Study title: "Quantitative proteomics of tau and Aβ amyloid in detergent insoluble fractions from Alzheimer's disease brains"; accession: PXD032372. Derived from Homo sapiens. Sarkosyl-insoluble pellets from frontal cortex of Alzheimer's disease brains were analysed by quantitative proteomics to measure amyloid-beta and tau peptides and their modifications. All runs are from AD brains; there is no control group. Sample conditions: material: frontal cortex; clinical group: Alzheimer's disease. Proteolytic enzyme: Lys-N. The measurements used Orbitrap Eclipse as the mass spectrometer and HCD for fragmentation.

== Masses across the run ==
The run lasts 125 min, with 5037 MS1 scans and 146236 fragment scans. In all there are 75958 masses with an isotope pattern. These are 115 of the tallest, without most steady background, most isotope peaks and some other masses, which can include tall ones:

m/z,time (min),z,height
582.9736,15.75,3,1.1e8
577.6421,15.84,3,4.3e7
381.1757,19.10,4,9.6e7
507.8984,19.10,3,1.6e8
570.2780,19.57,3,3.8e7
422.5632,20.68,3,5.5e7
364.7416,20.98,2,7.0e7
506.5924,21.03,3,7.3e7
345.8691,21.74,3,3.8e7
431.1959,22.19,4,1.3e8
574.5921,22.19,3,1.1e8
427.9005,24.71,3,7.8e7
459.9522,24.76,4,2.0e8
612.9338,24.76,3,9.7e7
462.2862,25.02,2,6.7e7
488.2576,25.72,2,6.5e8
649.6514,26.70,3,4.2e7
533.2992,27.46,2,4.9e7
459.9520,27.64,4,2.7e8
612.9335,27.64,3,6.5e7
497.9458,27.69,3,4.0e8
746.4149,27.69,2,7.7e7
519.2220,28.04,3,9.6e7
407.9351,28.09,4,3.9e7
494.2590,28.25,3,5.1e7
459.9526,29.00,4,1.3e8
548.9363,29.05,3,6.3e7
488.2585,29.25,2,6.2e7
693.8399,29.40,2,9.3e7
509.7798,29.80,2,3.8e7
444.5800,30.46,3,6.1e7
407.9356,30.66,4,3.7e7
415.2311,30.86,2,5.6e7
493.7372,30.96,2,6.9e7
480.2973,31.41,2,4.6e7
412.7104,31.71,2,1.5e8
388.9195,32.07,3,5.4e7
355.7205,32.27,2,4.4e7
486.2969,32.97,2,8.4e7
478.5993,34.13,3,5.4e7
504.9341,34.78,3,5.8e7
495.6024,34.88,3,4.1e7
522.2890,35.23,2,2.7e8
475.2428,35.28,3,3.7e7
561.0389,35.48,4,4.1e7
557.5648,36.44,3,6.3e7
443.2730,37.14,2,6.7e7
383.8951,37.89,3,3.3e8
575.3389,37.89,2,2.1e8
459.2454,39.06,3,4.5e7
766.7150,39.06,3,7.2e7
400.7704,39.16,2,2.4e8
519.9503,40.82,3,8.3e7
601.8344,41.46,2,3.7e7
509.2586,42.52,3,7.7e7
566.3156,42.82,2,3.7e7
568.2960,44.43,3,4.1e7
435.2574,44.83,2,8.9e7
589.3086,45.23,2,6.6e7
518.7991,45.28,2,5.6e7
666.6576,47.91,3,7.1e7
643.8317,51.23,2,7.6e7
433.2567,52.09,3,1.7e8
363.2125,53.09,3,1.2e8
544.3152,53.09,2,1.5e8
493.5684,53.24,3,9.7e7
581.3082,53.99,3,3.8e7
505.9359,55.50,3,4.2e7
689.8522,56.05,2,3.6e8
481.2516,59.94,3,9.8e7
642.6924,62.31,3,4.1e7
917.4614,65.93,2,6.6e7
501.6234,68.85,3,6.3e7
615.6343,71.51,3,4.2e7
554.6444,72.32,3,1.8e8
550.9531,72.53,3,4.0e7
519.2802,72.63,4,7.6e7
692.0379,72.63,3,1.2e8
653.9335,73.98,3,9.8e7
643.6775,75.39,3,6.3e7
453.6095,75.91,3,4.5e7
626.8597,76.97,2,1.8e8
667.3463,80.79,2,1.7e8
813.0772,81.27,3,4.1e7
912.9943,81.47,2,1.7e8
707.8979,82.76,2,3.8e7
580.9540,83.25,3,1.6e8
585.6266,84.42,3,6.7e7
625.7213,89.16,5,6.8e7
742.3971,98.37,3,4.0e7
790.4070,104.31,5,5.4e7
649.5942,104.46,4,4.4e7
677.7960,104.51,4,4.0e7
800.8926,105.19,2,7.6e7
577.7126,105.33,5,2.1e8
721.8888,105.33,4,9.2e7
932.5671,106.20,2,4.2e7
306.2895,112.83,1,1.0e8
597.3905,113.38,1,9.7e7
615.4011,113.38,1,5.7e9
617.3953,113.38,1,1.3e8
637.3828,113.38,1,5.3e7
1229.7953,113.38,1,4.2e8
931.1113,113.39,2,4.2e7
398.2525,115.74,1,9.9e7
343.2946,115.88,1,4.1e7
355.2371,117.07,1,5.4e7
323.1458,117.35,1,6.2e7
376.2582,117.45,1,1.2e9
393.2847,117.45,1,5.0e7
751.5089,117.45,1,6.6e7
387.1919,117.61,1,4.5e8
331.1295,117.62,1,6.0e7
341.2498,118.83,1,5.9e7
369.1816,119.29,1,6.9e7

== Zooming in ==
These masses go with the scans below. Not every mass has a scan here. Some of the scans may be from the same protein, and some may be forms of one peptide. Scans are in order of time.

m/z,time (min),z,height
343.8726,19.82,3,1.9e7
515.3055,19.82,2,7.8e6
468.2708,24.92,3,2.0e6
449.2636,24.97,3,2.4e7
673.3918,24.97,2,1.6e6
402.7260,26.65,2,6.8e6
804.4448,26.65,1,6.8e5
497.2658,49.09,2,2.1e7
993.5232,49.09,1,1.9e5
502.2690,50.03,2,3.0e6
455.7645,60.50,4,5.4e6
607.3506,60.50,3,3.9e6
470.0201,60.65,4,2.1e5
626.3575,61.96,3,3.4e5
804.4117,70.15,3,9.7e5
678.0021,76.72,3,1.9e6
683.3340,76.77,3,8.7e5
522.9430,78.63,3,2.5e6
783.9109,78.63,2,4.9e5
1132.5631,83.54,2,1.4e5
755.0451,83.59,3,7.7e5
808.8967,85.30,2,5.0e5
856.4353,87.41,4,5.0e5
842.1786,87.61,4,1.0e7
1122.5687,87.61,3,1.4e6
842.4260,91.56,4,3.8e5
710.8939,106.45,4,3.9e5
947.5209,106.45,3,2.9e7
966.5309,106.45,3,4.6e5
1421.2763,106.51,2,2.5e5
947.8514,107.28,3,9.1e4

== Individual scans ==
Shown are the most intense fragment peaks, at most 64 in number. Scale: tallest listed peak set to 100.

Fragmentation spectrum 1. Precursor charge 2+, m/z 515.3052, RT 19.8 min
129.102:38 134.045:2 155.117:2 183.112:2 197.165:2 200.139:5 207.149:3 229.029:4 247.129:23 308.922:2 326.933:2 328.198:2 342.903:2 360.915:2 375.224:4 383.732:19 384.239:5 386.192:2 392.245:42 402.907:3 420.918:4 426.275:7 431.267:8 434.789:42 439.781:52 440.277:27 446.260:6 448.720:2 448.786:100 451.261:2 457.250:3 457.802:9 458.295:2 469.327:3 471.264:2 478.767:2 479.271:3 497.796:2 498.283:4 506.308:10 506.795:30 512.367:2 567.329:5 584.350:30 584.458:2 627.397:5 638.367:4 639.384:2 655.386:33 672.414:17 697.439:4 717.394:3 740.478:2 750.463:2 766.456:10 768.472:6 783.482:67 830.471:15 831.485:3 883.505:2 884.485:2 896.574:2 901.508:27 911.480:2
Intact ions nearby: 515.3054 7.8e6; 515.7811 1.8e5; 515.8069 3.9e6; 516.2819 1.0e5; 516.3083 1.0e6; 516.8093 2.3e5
Peptide: KALRDAKLD
Confidence: 0.99
From: Heat shock cognate 71 kDa protein (HSPA8, P11142) (or a close relative)
Assignments: 134.045 [y1] | 247.129 [y2] | 375.224 [y3] | 446.260 [y4] | 717.394 [y6] | 830.471 [y7] | 901.508 [y8] | 451.261 [y8^2] | 200.139 [b2] | 469.327 [b4] | 584.350 [b5] | 655.386 [b6] | 328.198 [b6^2] | 783.482 [b7] | 392.245 [b7^2] | 896.574 [b8] | 448.786 [b8^2] | 883.505 [y8-H2O] | 884.485 [y8-NH3] | 183.112 [b2-NH3] | 567.329 [b5-NH3] | 638.367 [b6-NH3] | 766.456 [b7-NH3] | 383.732 [b7-NH3^2] | 439.781 [b8-H2O^2] | 440.277 [b8-NH3^2] | 627.397 [a6] | 506.795 [precursor-NH3^2] | 471.264 [internal RDAK]

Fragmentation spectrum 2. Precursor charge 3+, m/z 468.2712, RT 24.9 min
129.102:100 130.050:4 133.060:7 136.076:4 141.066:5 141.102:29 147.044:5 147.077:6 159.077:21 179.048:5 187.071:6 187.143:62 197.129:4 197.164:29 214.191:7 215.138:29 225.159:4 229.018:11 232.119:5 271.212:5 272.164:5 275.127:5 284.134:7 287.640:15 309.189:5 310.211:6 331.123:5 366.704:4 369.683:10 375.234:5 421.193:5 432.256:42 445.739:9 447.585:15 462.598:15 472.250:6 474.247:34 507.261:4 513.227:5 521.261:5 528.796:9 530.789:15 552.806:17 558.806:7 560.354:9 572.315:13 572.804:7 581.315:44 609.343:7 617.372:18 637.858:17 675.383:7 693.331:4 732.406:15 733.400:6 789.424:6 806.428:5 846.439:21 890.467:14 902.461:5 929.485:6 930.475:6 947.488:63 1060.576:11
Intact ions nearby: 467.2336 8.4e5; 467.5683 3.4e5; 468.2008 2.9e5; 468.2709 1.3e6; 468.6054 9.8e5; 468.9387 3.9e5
Peptide: KITITNDK(cam)GRLS
Confidence: 0.85
From: Heat shock cognate 71 kDa protein (HSPA8, P11142) (or a close relative)
Assignments: 375.234 [y3] | 432.256 [y4] | 617.372 [y5] | 309.189 [y5^2] | 732.406 [y6] | 366.704 [y6^2] | 846.439 [y7] | 947.488 [y8] | 474.247 [y8^2] | 1060.576 [y9] | 530.789 [y9^2] | 581.315 [y10^2] | 637.858 [y11^2] | 929.485 [y8-H2O] | 572.315 [y10-H2O^2] | 572.804 [y10-NH3^2] | 225.159 [b2-NH3] | 214.191 [a2] | 462.598 [precursor-NH3^3] | 331.123 [internal TND]

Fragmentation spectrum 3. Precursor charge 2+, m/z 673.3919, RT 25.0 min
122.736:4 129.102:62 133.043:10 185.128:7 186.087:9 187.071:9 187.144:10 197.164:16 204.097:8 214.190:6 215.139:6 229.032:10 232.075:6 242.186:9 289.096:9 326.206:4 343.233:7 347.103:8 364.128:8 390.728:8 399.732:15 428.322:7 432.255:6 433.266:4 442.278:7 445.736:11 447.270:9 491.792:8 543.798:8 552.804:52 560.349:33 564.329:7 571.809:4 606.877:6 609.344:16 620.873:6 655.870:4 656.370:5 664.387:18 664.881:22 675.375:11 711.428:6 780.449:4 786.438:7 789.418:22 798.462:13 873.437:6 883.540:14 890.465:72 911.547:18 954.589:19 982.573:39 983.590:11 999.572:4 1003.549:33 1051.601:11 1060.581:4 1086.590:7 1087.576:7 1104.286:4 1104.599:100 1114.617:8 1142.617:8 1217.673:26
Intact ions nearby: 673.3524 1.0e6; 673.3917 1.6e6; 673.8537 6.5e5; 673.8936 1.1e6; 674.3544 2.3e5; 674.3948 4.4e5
Against scan 2, this peptide measures about 57.02 Da lighter. Shared peaks include that scan's y4. Shifted by that mass, divided by the ion's charge: that scan's y5 to 560.349, y6 to 675.375, y7 to 789.418, y8 to 890.465, y8^2 to 445.736.
Peptide: KITITNDKGRLS
Confidence: 0.99
From: Heat shock cognate 71 kDa protein (HSPA8, P11142) (or a close relative)
Assignments: 432.255 [y4] | 560.349 [y5] | 675.375 [y6] | 789.418 [y7] | 890.465 [y8] | 445.736 [y8^2] | 1003.549 [y9] | 1104.599 [y10] | 552.804 [y10^2] | 1217.673 [y11] | 609.344 [y11^2] | 242.186 [b2] | 343.233 [b3] | 786.438 [b7] | 564.329 [b10^2] | 620.873 [b11^2] | 873.437 [y8-NH3] | 1086.590 [y10-H2O] | 1087.576 [y10-NH3] | 543.798 [y10-H2O^2] | 326.206 [b3-NH3] | 214.190 [a2] | 664.387 [precursor-H2O^2] | 664.881 [precursor-NH3^2] | 187.144 [internal IT-CO] | 215.139 [internal IT]

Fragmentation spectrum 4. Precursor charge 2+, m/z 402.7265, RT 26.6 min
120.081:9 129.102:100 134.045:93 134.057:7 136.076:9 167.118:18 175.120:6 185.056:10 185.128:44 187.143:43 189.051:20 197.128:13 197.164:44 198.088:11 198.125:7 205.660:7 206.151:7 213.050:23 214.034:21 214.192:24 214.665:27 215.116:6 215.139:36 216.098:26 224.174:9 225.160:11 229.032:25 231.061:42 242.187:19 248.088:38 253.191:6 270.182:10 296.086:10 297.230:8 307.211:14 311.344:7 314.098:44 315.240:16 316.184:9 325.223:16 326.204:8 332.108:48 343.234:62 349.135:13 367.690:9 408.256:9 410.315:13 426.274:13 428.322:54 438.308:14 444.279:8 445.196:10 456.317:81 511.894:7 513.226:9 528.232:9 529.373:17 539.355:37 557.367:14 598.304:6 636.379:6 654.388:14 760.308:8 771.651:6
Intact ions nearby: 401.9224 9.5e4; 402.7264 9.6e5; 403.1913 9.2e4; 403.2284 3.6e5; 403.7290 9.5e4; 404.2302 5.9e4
Relative to scan 3, the neutral mass is about 541.33 Da lighter. The peaks in common include scan 3's b2 and b3. Shifted by that mass: that scan's y6 to 134.045 (y1 here), y7 to 248.088 (y2 here), y8 to 349.135 (y3 here).
Peptide: KITITND
Confidence: 0.95
From: Heat shock cognate 71 kDa protein (HSPA8, P11142) (or a close relative)
Assignments: 134.045 [y1] | 248.088 [y2] | 349.135 [y3] | 242.187 [b2] | 343.234 [b3] | 456.317 [b4] | 557.367 [b5] | 231.061 [y2-NH3] | 332.108 [y3-NH3] | 445.196 [y4-NH3] | 224.174 [b2-H2O] | 225.160 [b2-NH3] | 325.223 [b3-H2O] | 326.204 [b3-NH3] | 438.308 [b4-H2O] | 539.355 [b5-H2O] | 270.182 [b5-H2O^2] | 654.388 [b6-NH3] | 214.192 [a2] | 315.240 [a3] | 428.322 [a4] | 529.373 [a5] | 187.143 [internal IT-CO] | 197.128 [internal IT-H2O] | 198.088 [internal TN-H2O] | 215.139 [internal IT] | 216.098 [internal TN] | 316.184 [internal TIT]

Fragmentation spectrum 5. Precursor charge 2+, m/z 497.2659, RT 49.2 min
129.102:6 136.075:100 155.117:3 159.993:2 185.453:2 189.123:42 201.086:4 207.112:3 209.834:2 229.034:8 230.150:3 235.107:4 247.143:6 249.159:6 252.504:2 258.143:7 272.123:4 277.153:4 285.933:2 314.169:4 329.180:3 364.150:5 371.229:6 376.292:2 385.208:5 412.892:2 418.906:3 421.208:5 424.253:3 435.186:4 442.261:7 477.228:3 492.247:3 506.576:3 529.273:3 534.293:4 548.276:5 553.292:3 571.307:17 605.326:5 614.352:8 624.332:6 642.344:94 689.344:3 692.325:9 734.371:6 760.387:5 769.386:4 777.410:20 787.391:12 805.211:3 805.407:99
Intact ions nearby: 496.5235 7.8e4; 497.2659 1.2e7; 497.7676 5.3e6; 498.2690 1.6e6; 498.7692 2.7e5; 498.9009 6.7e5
Peptide: KEIAEAYLG
Confidence: 0.99
From: Heat shock cognate 71 kDa protein (HSPA8, P11142) (or a close relative)
Assignments: 189.123 [y2] | 258.143 [b2] | 371.229 [b3] | 442.261 [b4] | 571.307 [b5] | 642.344 [b6] | 805.407 [b7] | 424.253 [b4-H2O] | 553.292 [b5-H2O] | 277.153 [b5-H2O^2] | 624.332 [b6-H2O] | 787.391 [b7-H2O] | 230.150 [a2] | 614.352 [a6] | 777.410 [a7] | 201.086 [internal AE] | 207.112 [internal AY-CO] | 235.107 [internal AY] | 272.123 [internal AEA] | 314.169 [internal EIA] | 364.150 [internal EAY] | 385.208 [internal IAEA] | 435.186 [internal AEAY] | 136.075 [Imm-Y]

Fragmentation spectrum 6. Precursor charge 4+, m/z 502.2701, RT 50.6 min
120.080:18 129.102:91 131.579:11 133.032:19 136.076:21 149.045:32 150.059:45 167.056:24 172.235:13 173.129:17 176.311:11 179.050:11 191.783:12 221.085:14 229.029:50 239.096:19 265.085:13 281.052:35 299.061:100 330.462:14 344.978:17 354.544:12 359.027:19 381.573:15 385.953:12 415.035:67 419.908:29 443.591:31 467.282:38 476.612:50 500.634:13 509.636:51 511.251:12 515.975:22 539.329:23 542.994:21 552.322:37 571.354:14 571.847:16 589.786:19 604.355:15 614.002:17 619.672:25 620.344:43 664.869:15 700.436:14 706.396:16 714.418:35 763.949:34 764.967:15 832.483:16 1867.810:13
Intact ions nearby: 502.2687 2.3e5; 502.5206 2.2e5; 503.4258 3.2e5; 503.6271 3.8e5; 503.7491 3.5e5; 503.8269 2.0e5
Peptide: KRLIGRRFDDAVVQSDM
Confidence: 0.99
From: Heat shock cognate 71 kDa protein (HSPA8, P11142)
Assignments: 150.059 [y1] | 265.085 [y2] | 571.847 [b9^2] | 381.573 [b9^3] | 419.908 [b10^3] | 664.869 [b11^2] | 443.591 [b11^3] | 714.418 [b12^2] | 476.612 [b12^3] | 763.949 [b13^2] | 509.636 [b13^3] | 552.322 [b14^3] | 619.672 [b16^3] | 120.080 [Imm-F]

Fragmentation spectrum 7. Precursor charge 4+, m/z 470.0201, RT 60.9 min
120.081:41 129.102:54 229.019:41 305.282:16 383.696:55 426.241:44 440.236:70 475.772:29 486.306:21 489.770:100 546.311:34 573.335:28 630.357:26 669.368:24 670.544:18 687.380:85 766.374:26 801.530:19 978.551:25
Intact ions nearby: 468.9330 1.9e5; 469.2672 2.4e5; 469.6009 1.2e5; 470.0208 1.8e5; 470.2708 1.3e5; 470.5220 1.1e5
Peptide: KSQIH(cam)DIVLVGGSTRIP
Confidence: 0.45
Could also be: KSQIHD(cam)IVLVGGSTRIP (0.25)
The peaks do not settle the modification site.
From: Heat shock cognate 71 kDa protein (HSPA8, P11142), if the peptide is right
Assignments under the best match: 486.306 [y4] | 573.335 [y5] | 630.357 [y6] | 687.380 [y7] | 766.374 [b6] | 383.696 [b6^2] | 440.236 [b7^2] | 978.551 [b8] | 489.770 [b8^2] | 546.311 [b9^2] | 669.368 [y7-H2O]

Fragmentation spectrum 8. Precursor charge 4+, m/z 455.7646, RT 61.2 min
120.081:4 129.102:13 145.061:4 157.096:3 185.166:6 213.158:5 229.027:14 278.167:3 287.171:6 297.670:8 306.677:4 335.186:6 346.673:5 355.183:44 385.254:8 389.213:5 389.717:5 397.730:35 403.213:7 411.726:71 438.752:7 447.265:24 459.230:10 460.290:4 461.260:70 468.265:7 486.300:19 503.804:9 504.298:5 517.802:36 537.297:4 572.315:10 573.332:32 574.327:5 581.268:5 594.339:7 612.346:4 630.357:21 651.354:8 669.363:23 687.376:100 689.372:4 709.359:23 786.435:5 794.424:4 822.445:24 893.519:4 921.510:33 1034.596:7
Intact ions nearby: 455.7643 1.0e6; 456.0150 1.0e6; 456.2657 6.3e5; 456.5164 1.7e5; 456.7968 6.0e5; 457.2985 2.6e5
Peptide: KSQIHDIVLVGGSTRIP
Confidence: 0.99
From: Heat shock cognate 71 kDa protein (HSPA8, P11142)
Assignments: 385.254 [y3] | 486.300 [y4] | 573.332 [y5] | 287.171 [y5^2] | 630.357 [y6] | 687.376 [y7] | 594.339 [b5] | 297.670 [b5^2] | 709.359 [b6] | 355.183 [b6^2] | 822.445 [b7] | 411.726 [b7^2] | 921.510 [b8] | 461.260 [b8^2] | 1034.596 [b9] | 517.802 [b9^2] | 278.167 [y5-H2O^2] | 612.346 [y6-H2O] | 306.677 [y6-H2O^2] | 669.363 [y7-H2O] | 335.186 [y7-H2O^2] | 346.673 [b6-NH3^2] | 403.213 [b7-NH3^2] | 893.519 [a8] | 129.102 [internal VG-CO] | 145.061 [internal GS] | 157.096 [internal VG] | 185.166 [internal IV-CO] | 213.158 [internal IV]

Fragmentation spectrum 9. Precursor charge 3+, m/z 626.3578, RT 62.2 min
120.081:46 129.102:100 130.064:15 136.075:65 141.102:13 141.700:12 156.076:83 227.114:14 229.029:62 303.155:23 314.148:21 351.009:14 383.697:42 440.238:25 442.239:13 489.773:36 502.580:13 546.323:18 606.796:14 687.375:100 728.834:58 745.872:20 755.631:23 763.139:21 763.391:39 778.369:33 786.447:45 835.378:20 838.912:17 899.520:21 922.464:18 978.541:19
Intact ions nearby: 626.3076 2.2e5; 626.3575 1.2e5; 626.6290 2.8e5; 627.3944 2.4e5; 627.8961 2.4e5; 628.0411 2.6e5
Peptide: KSQIH(cam)DIVLVGGSTRIP
Confidence: 0.25
Could also be: KSQIHD(cam)IVLVGGSTRIP (0.10)
The peaks do not settle the modification site.
From: Heat shock cognate 71 kDa protein (HSPA8, P11142), if the peptide is right
Assignments under the best match: 687.375 [y7] | 786.447 [y8] | 899.520 [y9] | 383.697 [b6^2] | 440.238 [b7^2] | 978.541 [b8] | 489.773 [b8^2] | 546.323 [b9^2]

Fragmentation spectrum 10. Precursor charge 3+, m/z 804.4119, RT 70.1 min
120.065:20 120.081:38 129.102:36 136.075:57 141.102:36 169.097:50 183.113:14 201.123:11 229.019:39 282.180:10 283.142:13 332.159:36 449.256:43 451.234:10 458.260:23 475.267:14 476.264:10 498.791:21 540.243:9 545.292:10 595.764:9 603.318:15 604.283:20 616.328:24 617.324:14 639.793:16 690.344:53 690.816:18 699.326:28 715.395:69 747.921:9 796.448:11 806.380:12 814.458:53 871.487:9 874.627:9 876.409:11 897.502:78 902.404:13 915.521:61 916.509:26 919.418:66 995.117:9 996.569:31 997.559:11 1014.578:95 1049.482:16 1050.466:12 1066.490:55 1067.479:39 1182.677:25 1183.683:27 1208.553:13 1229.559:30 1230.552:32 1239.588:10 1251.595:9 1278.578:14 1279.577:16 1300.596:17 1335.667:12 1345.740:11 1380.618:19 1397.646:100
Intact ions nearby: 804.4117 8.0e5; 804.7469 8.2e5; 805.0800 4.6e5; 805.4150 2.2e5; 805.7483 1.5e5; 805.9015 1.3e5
Peptide: KTVTN(deam)AVVTVPAYFNDSQRQAT
Confidence: 0.95
From: Heat shock cognate 71 kDa protein (HSPA8, P11142)
Assignments: 120.065 [y1] | 475.267 [y4] | 603.318 [y5] | 690.344 [y6] | 919.418 [y8] | 1066.490 [y9] | 1229.559 [y10] | 1300.596 [y11] | 1397.646 [y12] | 699.326 [y12^2] | 545.292 [b5] | 616.328 [b6] | 715.395 [b7] | 814.458 [b8] | 915.521 [b9] | 458.260 [b9^2] | 1014.578 [b10] | 1182.677 [b12] | 1345.740 [b13] | 902.404 [y8-NH3] | 1049.482 [y9-NH3] | 1380.618 [y12-NH3] | 690.816 [y12-NH3^2] | 796.448 [b8-H2O] | 897.502 [b9-H2O] | 449.256 [b9-H2O^2] | 996.569 [b10-H2O] | 997.559 [b10-NH3] | 498.791 [b10-H2O^2] | 141.102 [internal PA-CO] | 169.097 [internal PA] | 183.113 [internal TV-H2O] | 201.123 [internal TV] | 332.159 [internal PAY] | 120.081 [Imm-F] | 136.075 [Imm-Y] | 1183.683 [b12+i] | 1230.552 [y10+i]

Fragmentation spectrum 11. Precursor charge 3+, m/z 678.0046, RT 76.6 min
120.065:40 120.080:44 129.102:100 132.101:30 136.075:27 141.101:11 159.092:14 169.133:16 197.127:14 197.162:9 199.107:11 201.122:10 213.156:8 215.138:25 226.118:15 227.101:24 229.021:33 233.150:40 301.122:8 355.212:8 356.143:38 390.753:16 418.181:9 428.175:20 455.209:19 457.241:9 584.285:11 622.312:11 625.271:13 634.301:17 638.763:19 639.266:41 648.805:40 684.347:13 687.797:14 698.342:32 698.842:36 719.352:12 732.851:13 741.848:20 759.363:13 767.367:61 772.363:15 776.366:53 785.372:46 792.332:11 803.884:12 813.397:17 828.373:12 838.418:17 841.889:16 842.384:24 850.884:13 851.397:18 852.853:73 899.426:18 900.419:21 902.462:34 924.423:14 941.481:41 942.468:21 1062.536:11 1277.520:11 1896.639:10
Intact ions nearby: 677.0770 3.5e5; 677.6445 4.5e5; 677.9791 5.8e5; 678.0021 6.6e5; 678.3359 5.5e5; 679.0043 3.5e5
Peptide: KGETKSFYPEEVSSMVLT
Confidence: 0.99
From: Heat shock cognate 71 kDa protein (HSPA8, P11142)
Assignments: 120.065 [y1] | 233.150 [y2] | 941.481 [b8] | 584.285 [b10^2] | 648.805 [b11^2] | 698.342 [b12^2] | 741.848 [b13^2] | 785.372 [b14^2] | 850.884 [b15^2] | 900.419 [b16^2] | 215.138 [y2-H2O] | 732.851 [b13-H2O^2] | 776.366 [b14-H2O^2] | 841.889 [b15-H2O^2] | 842.384 [b15-NH3^2] | 356.143 [internal PEE] | 455.209 [internal PEEV] | 120.080 [Imm-F] | 136.075 [Imm-Y] | 698.842 [b12^2+i]

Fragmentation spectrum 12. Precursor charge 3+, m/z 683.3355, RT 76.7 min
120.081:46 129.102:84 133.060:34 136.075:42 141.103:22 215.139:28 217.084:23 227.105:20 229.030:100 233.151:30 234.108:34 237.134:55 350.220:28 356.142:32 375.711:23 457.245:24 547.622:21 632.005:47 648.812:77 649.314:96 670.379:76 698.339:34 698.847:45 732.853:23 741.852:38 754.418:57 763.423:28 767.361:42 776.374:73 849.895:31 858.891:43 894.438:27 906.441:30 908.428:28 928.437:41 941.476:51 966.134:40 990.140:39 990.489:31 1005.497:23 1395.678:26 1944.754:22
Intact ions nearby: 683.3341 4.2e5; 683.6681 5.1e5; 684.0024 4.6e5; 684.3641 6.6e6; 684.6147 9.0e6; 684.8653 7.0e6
Relative to scan 11, the neutral mass is about 15.99 Da heavier. Shared peaks include scan 11's b8, b11^2, b12^2, b13^2 and y2. Shifted by that mass, divided by the ion's charge: scan 11's b15^2 to 858.891, b16^2 to 908.428.
Peptide: KGETKSFYPEEVSSM(ox)VLT
Confidence: 0.90
From: Heat shock cognate 71 kDa protein (HSPA8, P11142)
Assignments: 233.151 [y2] | 941.476 [b8] | 648.812 [b11^2] | 1395.678 [b12] | 698.339 [b12^2] | 741.852 [b13^2] | 858.891 [b15^2] | 908.428 [b16^2] | 215.139 [y2-H2O] | 732.853 [b13-H2O^2] | 776.374 [b14-H2O^2] | 849.895 [b15-H2O^2] | 120.081 [Imm-F] | 136.075 [Imm-Y] | 649.314 [b11^2+i] | 698.847 [b12^2+i]

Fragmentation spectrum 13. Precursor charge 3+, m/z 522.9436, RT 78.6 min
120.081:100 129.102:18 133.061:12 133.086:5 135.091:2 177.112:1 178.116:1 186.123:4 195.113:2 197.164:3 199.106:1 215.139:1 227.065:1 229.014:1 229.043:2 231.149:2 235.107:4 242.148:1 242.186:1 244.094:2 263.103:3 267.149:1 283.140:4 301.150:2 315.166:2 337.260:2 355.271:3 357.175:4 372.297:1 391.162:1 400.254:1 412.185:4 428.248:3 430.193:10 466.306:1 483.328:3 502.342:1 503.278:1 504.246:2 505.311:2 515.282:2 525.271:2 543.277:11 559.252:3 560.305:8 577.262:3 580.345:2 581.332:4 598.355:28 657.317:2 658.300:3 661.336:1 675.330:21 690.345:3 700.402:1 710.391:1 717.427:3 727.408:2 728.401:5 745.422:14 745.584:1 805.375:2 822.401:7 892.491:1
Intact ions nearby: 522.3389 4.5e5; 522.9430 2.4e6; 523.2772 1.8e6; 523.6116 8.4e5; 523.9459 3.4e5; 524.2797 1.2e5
Peptide: KLLQDFFN(deam)GKELN
Confidence: 0.99
From: Heat shock cognate 71 kDa protein (HSPA8, P11142) (or a close relative)
Assignments: 133.061 [y1] | 503.278 [y4] | 560.305 [y5] | 675.330 [y6] | 822.401 [y7] | 242.186 [b2] | 355.271 [b3] | 483.328 [b4] | 598.355 [b5] | 745.422 [b6] | 892.491 [b7] | 661.336 [b11^2] | 357.175 [y3-H2O] | 543.277 [y5-NH3] | 657.317 [y6-H2O] | 658.300 [y6-NH3] | 805.375 [y7-NH3] | 337.260 [b3-H2O] | 466.306 [b4-NH3] | 580.345 [b5-H2O] | 581.332 [b5-NH3] | 727.408 [b6-H2O] | 728.401 [b6-NH3] | 717.427 [a6] | 186.123 [internal GK] | 235.107 [internal DF-CO] | 242.148 [internal LQ] | 244.094 [internal QD] | 263.103 [internal DF] | 301.150 [internal N(deam)GK] | 315.166 [internal GKE] | 391.162 [internal QDF] | 428.248 [internal GKEL] | 430.193 [internal N(deam)GKE] | 504.246 [internal LQDF] | 120.081 [Imm-F]

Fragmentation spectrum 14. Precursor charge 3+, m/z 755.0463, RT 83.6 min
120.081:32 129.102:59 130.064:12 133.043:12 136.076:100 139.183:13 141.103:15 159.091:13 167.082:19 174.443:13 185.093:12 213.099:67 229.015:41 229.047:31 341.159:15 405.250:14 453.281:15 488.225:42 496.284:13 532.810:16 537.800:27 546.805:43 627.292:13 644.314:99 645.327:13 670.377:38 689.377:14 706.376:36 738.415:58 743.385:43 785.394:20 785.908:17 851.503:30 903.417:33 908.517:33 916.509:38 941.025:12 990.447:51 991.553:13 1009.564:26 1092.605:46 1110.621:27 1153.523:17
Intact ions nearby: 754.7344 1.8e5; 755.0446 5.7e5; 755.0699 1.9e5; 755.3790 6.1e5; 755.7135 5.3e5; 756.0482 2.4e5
Peptide: KGPAVGIDLGTTYSC(cam)VGVFQHG
Confidence: 0.99
From: Heat shock cognate 71 kDa protein (HSPA8, P11142)
Assignments: 213.099 [y2] | 341.159 [y3] | 488.225 [y4] | 644.314 [y6] | 743.385 [y7] | 903.417 [y8] | 990.447 [y9] | 1153.523 [y10] | 453.281 [b5] | 738.415 [b8] | 851.503 [b9] | 908.517 [b10] | 1009.564 [b11] | 1110.621 [b12] | 627.292 [y6-NH3] | 991.553 [b11-H2O] | 496.284 [b11-H2O^2] | 1092.605 [b12-H2O] | 546.805 [b12-H2O^2] | 120.081 [Imm-F] | 133.043 [Imm-C(cam)] | 136.076 [Imm-Y]

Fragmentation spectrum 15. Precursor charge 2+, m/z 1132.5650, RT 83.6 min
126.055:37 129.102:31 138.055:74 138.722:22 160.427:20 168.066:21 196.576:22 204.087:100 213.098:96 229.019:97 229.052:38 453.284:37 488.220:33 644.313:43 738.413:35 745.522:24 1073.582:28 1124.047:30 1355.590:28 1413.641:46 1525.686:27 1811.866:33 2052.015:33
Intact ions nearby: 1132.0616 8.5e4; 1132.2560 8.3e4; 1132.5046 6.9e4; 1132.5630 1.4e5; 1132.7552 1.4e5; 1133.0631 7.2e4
Peptide: KGPAVGIDLGTTYSC(cam)VGVFQHG as its M+1 isotope
Confidence: 0.90
From: Heat shock cognate 71 kDa protein (HSPA8, P11142)
Assignments: 213.098 [y2] | 488.220 [y4] | 644.313 [y6] | 1355.590 [y12] | 1525.686 [y14] | 453.284 [b5] | 738.413 [b8]

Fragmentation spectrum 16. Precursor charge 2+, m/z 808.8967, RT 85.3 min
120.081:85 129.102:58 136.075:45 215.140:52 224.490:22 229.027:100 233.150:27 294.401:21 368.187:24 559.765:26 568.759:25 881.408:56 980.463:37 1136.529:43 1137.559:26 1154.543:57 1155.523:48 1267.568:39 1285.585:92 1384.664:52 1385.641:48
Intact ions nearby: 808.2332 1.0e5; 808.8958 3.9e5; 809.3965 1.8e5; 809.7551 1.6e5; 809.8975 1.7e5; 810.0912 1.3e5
Peptide: KSFYPEEVSSMVLT
Confidence: 0.90
From: Heat shock cognate 71 kDa protein (HSPA8, P11142)
Assignments: 233.150 [y2] | 881.408 [b7] | 980.463 [b8] | 1154.543 [b10] | 1285.585 [b11] | 1384.664 [b12] | 215.140 [y2-H2O] | 1136.529 [b10-H2O] | 568.759 [b10-H2O^2] | 1267.568 [b11-H2O] | 120.081 [Imm-F] | 136.075 [Imm-Y]

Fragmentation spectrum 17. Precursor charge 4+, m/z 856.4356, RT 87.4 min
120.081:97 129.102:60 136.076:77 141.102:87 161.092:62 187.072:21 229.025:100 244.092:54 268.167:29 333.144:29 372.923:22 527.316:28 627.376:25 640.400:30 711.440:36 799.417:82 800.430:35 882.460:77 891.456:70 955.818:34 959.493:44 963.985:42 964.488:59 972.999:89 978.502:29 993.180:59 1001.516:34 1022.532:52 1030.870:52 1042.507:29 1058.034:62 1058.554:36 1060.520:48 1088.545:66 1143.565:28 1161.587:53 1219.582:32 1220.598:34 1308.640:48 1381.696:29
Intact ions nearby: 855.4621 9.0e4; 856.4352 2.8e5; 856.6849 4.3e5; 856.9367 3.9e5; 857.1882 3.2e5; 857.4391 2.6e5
Peptide: KVE(cam)IIANDQGNRTTPSYVAFTDTERLIGDAA
Confidence: 0.30
Could also be: K(cam)VEIIANDQGNRTTPSYVAFTDTERLIGDAA (0.05)
The peaks do not settle the modification site.
From: Heat shock cognate 71 kDa protein (HSPA8, P11142) (or a close relative), if the peptide is right
Assignments under the best match: 161.092 [y2] | 333.144 [y4] | 1060.520 [y10] | 1161.587 [y11] | 1308.640 [y12] | 963.985 [y18^2] | 527.316 [b4] | 640.400 [b5] | 711.440 [b6] | 799.417 [b14^2] | 891.456 [b16^2] | 972.999 [b17^2] | 1022.532 [b18^2] | 1058.034 [b19^2] | 993.180 [b26^3] | 1030.870 [b27^3] | 1042.507 [y10-H2O] | 1143.565 [y11-H2O] | 882.460 [b16-H2O^2] | 964.488 [b17-NH3^2] | 187.072 [internal DA] | 244.092 [internal DQ] | 120.081 [Imm-F] | 136.076 [Imm-Y]

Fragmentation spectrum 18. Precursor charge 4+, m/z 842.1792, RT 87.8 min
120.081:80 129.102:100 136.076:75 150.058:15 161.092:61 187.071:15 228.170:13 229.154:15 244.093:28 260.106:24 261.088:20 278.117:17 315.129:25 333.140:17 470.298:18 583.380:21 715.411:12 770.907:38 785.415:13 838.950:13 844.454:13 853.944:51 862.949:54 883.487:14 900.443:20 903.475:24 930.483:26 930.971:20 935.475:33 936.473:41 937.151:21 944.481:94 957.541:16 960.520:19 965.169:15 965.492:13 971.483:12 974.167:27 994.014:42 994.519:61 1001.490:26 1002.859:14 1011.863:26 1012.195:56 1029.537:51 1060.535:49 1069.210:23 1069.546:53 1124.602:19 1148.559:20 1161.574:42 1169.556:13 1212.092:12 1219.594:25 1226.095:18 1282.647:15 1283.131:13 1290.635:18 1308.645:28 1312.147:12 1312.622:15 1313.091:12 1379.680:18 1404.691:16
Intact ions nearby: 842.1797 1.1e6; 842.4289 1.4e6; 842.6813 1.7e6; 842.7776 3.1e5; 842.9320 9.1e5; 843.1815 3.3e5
Peptide: KVEIIANDQGNRTTPSYVAFTDTERLIGDAA
Confidence: 0.99
From: Heat shock cognate 71 kDa protein (HSPA8, P11142) (or a close relative)
Assignments: 161.092 [y2] | 333.140 [y4] | 715.411 [y7] | 844.454 [y8] | 1060.535 [y10] | 1161.574 [y11] | 1308.645 [y12] | 1379.680 [y13] | 228.170 [b2] | 470.298 [b4] | 583.380 [b5] | 883.487 [b8] | 770.907 [b14^2] | 862.949 [b16^2] | 944.481 [b17^2] | 994.014 [b18^2] | 1029.537 [b19^2] | 936.473 [b25^3] | 974.167 [b26^3] | 1011.863 [b27^3] | 1069.210 [b29^3] | 315.129 [y4-H2O] | 1290.635 [y12-H2O] | 994.519 [b9-NH3] | 853.944 [b16-H2O^2] | 935.475 [b17-H2O^2] | 187.071 [internal DA] | 244.093 [internal DQ] | 120.081 [Imm-F] | 136.076 [Imm-Y] | 1012.195 [b27^3+i] | 1069.546 [b29^3+i]

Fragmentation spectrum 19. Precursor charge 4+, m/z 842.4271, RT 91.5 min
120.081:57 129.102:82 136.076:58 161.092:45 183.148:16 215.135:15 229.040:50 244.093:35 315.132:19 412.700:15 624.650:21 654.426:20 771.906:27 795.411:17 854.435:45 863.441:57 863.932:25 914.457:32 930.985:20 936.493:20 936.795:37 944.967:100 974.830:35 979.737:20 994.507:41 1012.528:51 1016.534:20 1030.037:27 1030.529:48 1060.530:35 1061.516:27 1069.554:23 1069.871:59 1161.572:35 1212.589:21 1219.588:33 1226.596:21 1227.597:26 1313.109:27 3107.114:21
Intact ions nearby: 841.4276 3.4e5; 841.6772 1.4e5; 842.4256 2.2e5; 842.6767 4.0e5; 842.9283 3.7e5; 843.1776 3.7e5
Against scan 18, this peptide measures about 0.99 Da heavier. Recurring here: that scan's y2, y10 and y11. Shifted by that mass, divided by the ion's charge: scan 18's b16^2 to 863.441, b17^2 to 944.967, b18^2 to 994.507, b19^2 to 1030.037, b25^3 to 936.795.
Peptide: KVEIIAN(deam)DQGNRTTPSYVAFTDTERLIGDAA
Confidence: 0.55
Could also be: KVEIIANDQ(deam)GNRTTPSYVAFTDTERLIGDAA (0.30)
The peaks do not settle the modification site.
From: Heat shock cognate 71 kDa protein (HSPA8, P11142) (or a close relative)
Assignments under the best match: 161.092 [y2] | 1060.530 [y10] | 1161.572 [y11] | 654.426 [b6] | 1012.528 [b9] | 1069.554 [b10] | 863.441 [b16^2] | 944.967 [b17^2] | 994.507 [b18^2] | 1030.037 [b19^2] | 936.795 [b25^3] | 315.132 [y4-H2O] | 854.435 [b16-H2O^2] | 244.093 [internal DQ] | 120.081 [Imm-F] | 136.076 [Imm-Y]

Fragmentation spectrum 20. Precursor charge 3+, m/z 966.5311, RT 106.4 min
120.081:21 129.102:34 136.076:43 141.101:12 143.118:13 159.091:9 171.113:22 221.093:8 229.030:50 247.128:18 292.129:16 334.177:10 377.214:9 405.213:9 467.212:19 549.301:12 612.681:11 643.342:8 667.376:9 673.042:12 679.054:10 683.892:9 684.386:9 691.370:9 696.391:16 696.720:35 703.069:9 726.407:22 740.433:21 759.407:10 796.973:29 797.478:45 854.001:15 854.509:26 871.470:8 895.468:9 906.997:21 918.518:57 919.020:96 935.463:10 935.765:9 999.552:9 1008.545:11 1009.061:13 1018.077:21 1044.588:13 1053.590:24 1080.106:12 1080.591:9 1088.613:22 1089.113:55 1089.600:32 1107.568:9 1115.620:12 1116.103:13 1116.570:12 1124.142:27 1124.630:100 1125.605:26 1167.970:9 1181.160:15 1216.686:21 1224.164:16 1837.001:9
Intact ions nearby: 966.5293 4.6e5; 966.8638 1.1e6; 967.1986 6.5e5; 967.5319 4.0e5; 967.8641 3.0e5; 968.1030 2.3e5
Peptide: KD(cam)AGTIAGLNVLRIINEPTAAAIAYGLD
Confidence: 0.25
Could also be: (cam)-KDAGTIAGLNVLRIINEPTAAAIAYGLD (0.10)
The peaks do not settle the modification site.
From: Heat shock cognate 71 kDa protein (HSPA8, P11142), if the peptide is right
Assignments under the best match: 247.128 [y2] | 467.212 [y4] | 643.342 [b6] | 549.301 [b11^2] | 683.892 [b13^2] | 740.433 [b14^2] | 796.973 [b15^2] | 854.001 [b16^2] | 918.518 [b17^2] | 1088.613 [b21^2] | 1009.061 [b19-NH3^2] | 1044.588 [b20-NH3^2] | 1080.106 [b21-NH3^2] | 1115.620 [b22-NH3^2] | 292.129 [internal AYG] | 334.177 [internal YGL] | 405.213 [internal IAYG] | 136.076 [Imm-Y] | 797.478 [b15^2+i] | 854.509 [b16^2+i] | 919.020 [b17^2+i] | 1089.113 [b21^2+i]

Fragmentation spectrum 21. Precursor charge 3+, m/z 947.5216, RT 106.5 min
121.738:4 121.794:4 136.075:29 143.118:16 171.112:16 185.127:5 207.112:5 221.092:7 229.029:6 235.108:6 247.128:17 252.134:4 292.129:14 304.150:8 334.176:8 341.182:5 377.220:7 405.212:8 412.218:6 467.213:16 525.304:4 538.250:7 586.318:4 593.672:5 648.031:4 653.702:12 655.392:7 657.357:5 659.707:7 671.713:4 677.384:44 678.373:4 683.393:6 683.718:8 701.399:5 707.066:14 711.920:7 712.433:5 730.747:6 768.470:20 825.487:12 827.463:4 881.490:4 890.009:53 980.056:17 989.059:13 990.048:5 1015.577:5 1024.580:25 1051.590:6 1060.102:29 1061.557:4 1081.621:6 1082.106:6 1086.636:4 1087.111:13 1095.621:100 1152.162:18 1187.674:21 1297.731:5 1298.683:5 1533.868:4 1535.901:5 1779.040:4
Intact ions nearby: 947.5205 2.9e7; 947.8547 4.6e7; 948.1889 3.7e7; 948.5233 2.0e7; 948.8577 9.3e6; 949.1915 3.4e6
Peptide: KDAGTIAGLNVLRIINEPTAAAIAYGLD
Confidence: 0.99
From: Heat shock cognate 71 kDa protein (HSPA8, P11142)
Assignments: 247.128 [y2] | 304.150 [y3] | 467.213 [y4] | 538.250 [y5] | 586.318 [b6] | 657.357 [b7] | 827.463 [b9] | 655.392 [b13^2] | 711.920 [b14^2] | 768.470 [b15^2] | 825.487 [b16^2] | 890.009 [b17^2] | 989.059 [b19^2] | 1024.580 [b20^2] | 1060.102 [b21^2] | 1095.621 [b22^2] | 1152.162 [b23^2] | 1187.674 [b24^2] | 1297.731 [b26^2] | 881.490 [b17-NH3^2] | 980.056 [b19-H2O^2] | 1015.577 [b20-H2O^2] | 1051.590 [b21-NH3^2] | 1087.111 [b22-NH3^2] | 143.118 [internal GL-CO] | 171.112 [internal GL] | 185.127 [internal IA] | 207.112 [internal AY-CO] | 221.092 [internal YG] | 235.108 [internal AY] | 292.129 [internal AYG] | 334.176 [internal YGL] | 341.182 [internal PTAA] | 405.212 [internal IAYG] | 412.218 [internal PTAAA] | 525.304 [internal PTAAAI] | 136.075 [Imm-Y]

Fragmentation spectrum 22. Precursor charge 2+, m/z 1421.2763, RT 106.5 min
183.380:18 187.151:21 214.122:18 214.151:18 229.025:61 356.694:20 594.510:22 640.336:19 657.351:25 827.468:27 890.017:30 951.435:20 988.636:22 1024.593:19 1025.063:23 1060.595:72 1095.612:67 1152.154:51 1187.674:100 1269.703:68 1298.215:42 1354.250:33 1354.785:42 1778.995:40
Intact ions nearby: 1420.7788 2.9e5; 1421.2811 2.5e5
Peptide: KDAGTIAGLNVLRIINEPTAAAIAYGLD as its M+1 isotope
Confidence: 0.90
From: Heat shock cognate 71 kDa protein (HSPA8, P11142)
Assignments: 657.351 [b7] | 827.468 [b9] | 1778.995 [b17] | 890.017 [b17^2] | 1024.593 [b20^2] | 1095.612 [b22^2] | 1152.154 [b23^2] | 1187.674 [b24^2] | 1354.250 [b27^2] | 640.336 [b7-NH3]

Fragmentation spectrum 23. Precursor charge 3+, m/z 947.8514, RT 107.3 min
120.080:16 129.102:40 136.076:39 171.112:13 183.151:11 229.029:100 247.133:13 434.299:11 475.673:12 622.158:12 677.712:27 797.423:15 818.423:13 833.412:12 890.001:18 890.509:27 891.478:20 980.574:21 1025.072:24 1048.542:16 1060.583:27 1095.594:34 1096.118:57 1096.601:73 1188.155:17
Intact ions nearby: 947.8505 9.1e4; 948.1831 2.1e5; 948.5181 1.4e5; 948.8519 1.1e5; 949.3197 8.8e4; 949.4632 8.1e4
Peptide: KDAGTIAGLNVLRIIN(deam)EPTAAAIAYGLD
Confidence: 0.30
Could also be: KDAGTIAGLN(deam)VLRIINEPTAAAIAYGLD (0.20)
The peaks do not settle the modification site.
From: Heat shock cognate 71 kDa protein (HSPA8, P11142), if the peptide is right
Assignments under the best match: 247.133 [y2] | 890.509 [b17^2] | 1025.072 [b20^2] | 1060.583 [b21^2] | 1096.118 [b22^2] | 1188.155 [b24^2] | 136.076 [Imm-Y]

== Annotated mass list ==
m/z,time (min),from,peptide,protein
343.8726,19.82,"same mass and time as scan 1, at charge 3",KALRDAKLD,HSPA8 (or a close relative)
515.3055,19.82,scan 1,KALRDAKLD,HSPA8 (or a close relative)
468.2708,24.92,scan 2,KITITNDK(cam)GRLS,HSPA8 (or a close relative)
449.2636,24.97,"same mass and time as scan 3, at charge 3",KITITNDKGRLS,HSPA8 (or a close relative)
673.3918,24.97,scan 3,KITITNDKGRLS,HSPA8 (or a close relative)
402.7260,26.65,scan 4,KITITND,HSPA8 (or a close relative)
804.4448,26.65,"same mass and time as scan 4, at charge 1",KITITND,HSPA8 (or a close relative)
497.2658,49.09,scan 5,KEIAEAYLG,HSPA8 (or a close relative)
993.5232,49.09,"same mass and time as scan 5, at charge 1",KEIAEAYLG,HSPA8 (or a close relative)
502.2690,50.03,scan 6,KRLIGRRFDDAVVQSDM,HSPA8
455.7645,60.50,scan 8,KSQIHDIVLVGGSTRIP,HSPA8
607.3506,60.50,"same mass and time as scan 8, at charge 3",KSQIHDIVLVGGSTRIP,HSPA8
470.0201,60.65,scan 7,KSQIH(cam)DIVLVGGSTRIP (only a guess),"HSPA8, if the peptide is right"
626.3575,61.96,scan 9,KSQIH(cam)DIVLVGGSTRIP (only a guess),"HSPA8, if the peptide is right"
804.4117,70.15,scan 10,KTVTN(deam)AVVTVPAYFNDSQRQAT,HSPA8
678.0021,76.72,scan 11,KGETKSFYPEEVSSMVLT,HSPA8
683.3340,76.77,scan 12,KGETKSFYPEEVSSM(ox)VLT,HSPA8
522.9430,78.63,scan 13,KLLQDFFN(deam)GKELN,HSPA8 (or a close relative)
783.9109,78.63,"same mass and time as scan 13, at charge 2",KLLQDFFN(deam)GKELN,HSPA8 (or a close relative)
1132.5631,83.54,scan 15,KGPAVGIDLGTTYSC(cam)VGVFQHG as its M+1 isotope,HSPA8
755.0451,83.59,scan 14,KGPAVGIDLGTTYSC(cam)VGVFQHG,HSPA8
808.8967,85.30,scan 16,KSFYPEEVSSMVLT,HSPA8
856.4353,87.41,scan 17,KVE(cam)IIANDQGNRTTPSYVAFTDTERLIGDAA (only a guess),"HSPA8 (or a close relative), if the peptide is right"
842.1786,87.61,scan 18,KVEIIANDQGNRTTPSYVAFTDTERLIGDAA,HSPA8 (or a close relative)
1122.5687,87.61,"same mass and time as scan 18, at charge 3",KVEIIANDQGNRTTPSYVAFTDTERLIGDAA,HSPA8 (or a close relative)
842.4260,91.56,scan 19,KVEIIAN(deam)DQGNRTTPSYVAFTDTERLIGDAA (site uncertain),HSPA8 (or a close relative)
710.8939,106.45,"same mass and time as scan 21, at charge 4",KDAGTIAGLNVLRIINEPTAAAIAYGLD,HSPA8
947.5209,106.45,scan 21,KDAGTIAGLNVLRIINEPTAAAIAYGLD,HSPA8
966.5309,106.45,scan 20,KD(cam)AGTIAGLNVLRIINEPTAAAIAYGLD (only a guess),"HSPA8, if the peptide is right"
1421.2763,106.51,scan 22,KDAGTIAGLNVLRIINEPTAAAIAYGLD as its M+1 isotope,HSPA8
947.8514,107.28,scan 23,KDAGTIAGLNVLRIIN(deam)EPTAAAIAYGLD (only a guess),"HSPA8, if the peptide is right"

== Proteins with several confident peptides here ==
- Scans 1, 2, 3, 4, 5, 6, 8, 10, 11, 12, 13, 14, 15, 16, 18, 19, 21 and 22: 13 peptides of Heat shock cognate 71 kDa protein (HSPA8, P11142). These scans cover residues 3-55, 71-87, 108-125, 128-186, 319-344, 348-360 and 500-511 of its 646 residues. 6 of the peptides could also come from a close relative. Scans 7, 9, 17, 20 and 23 may belong here too.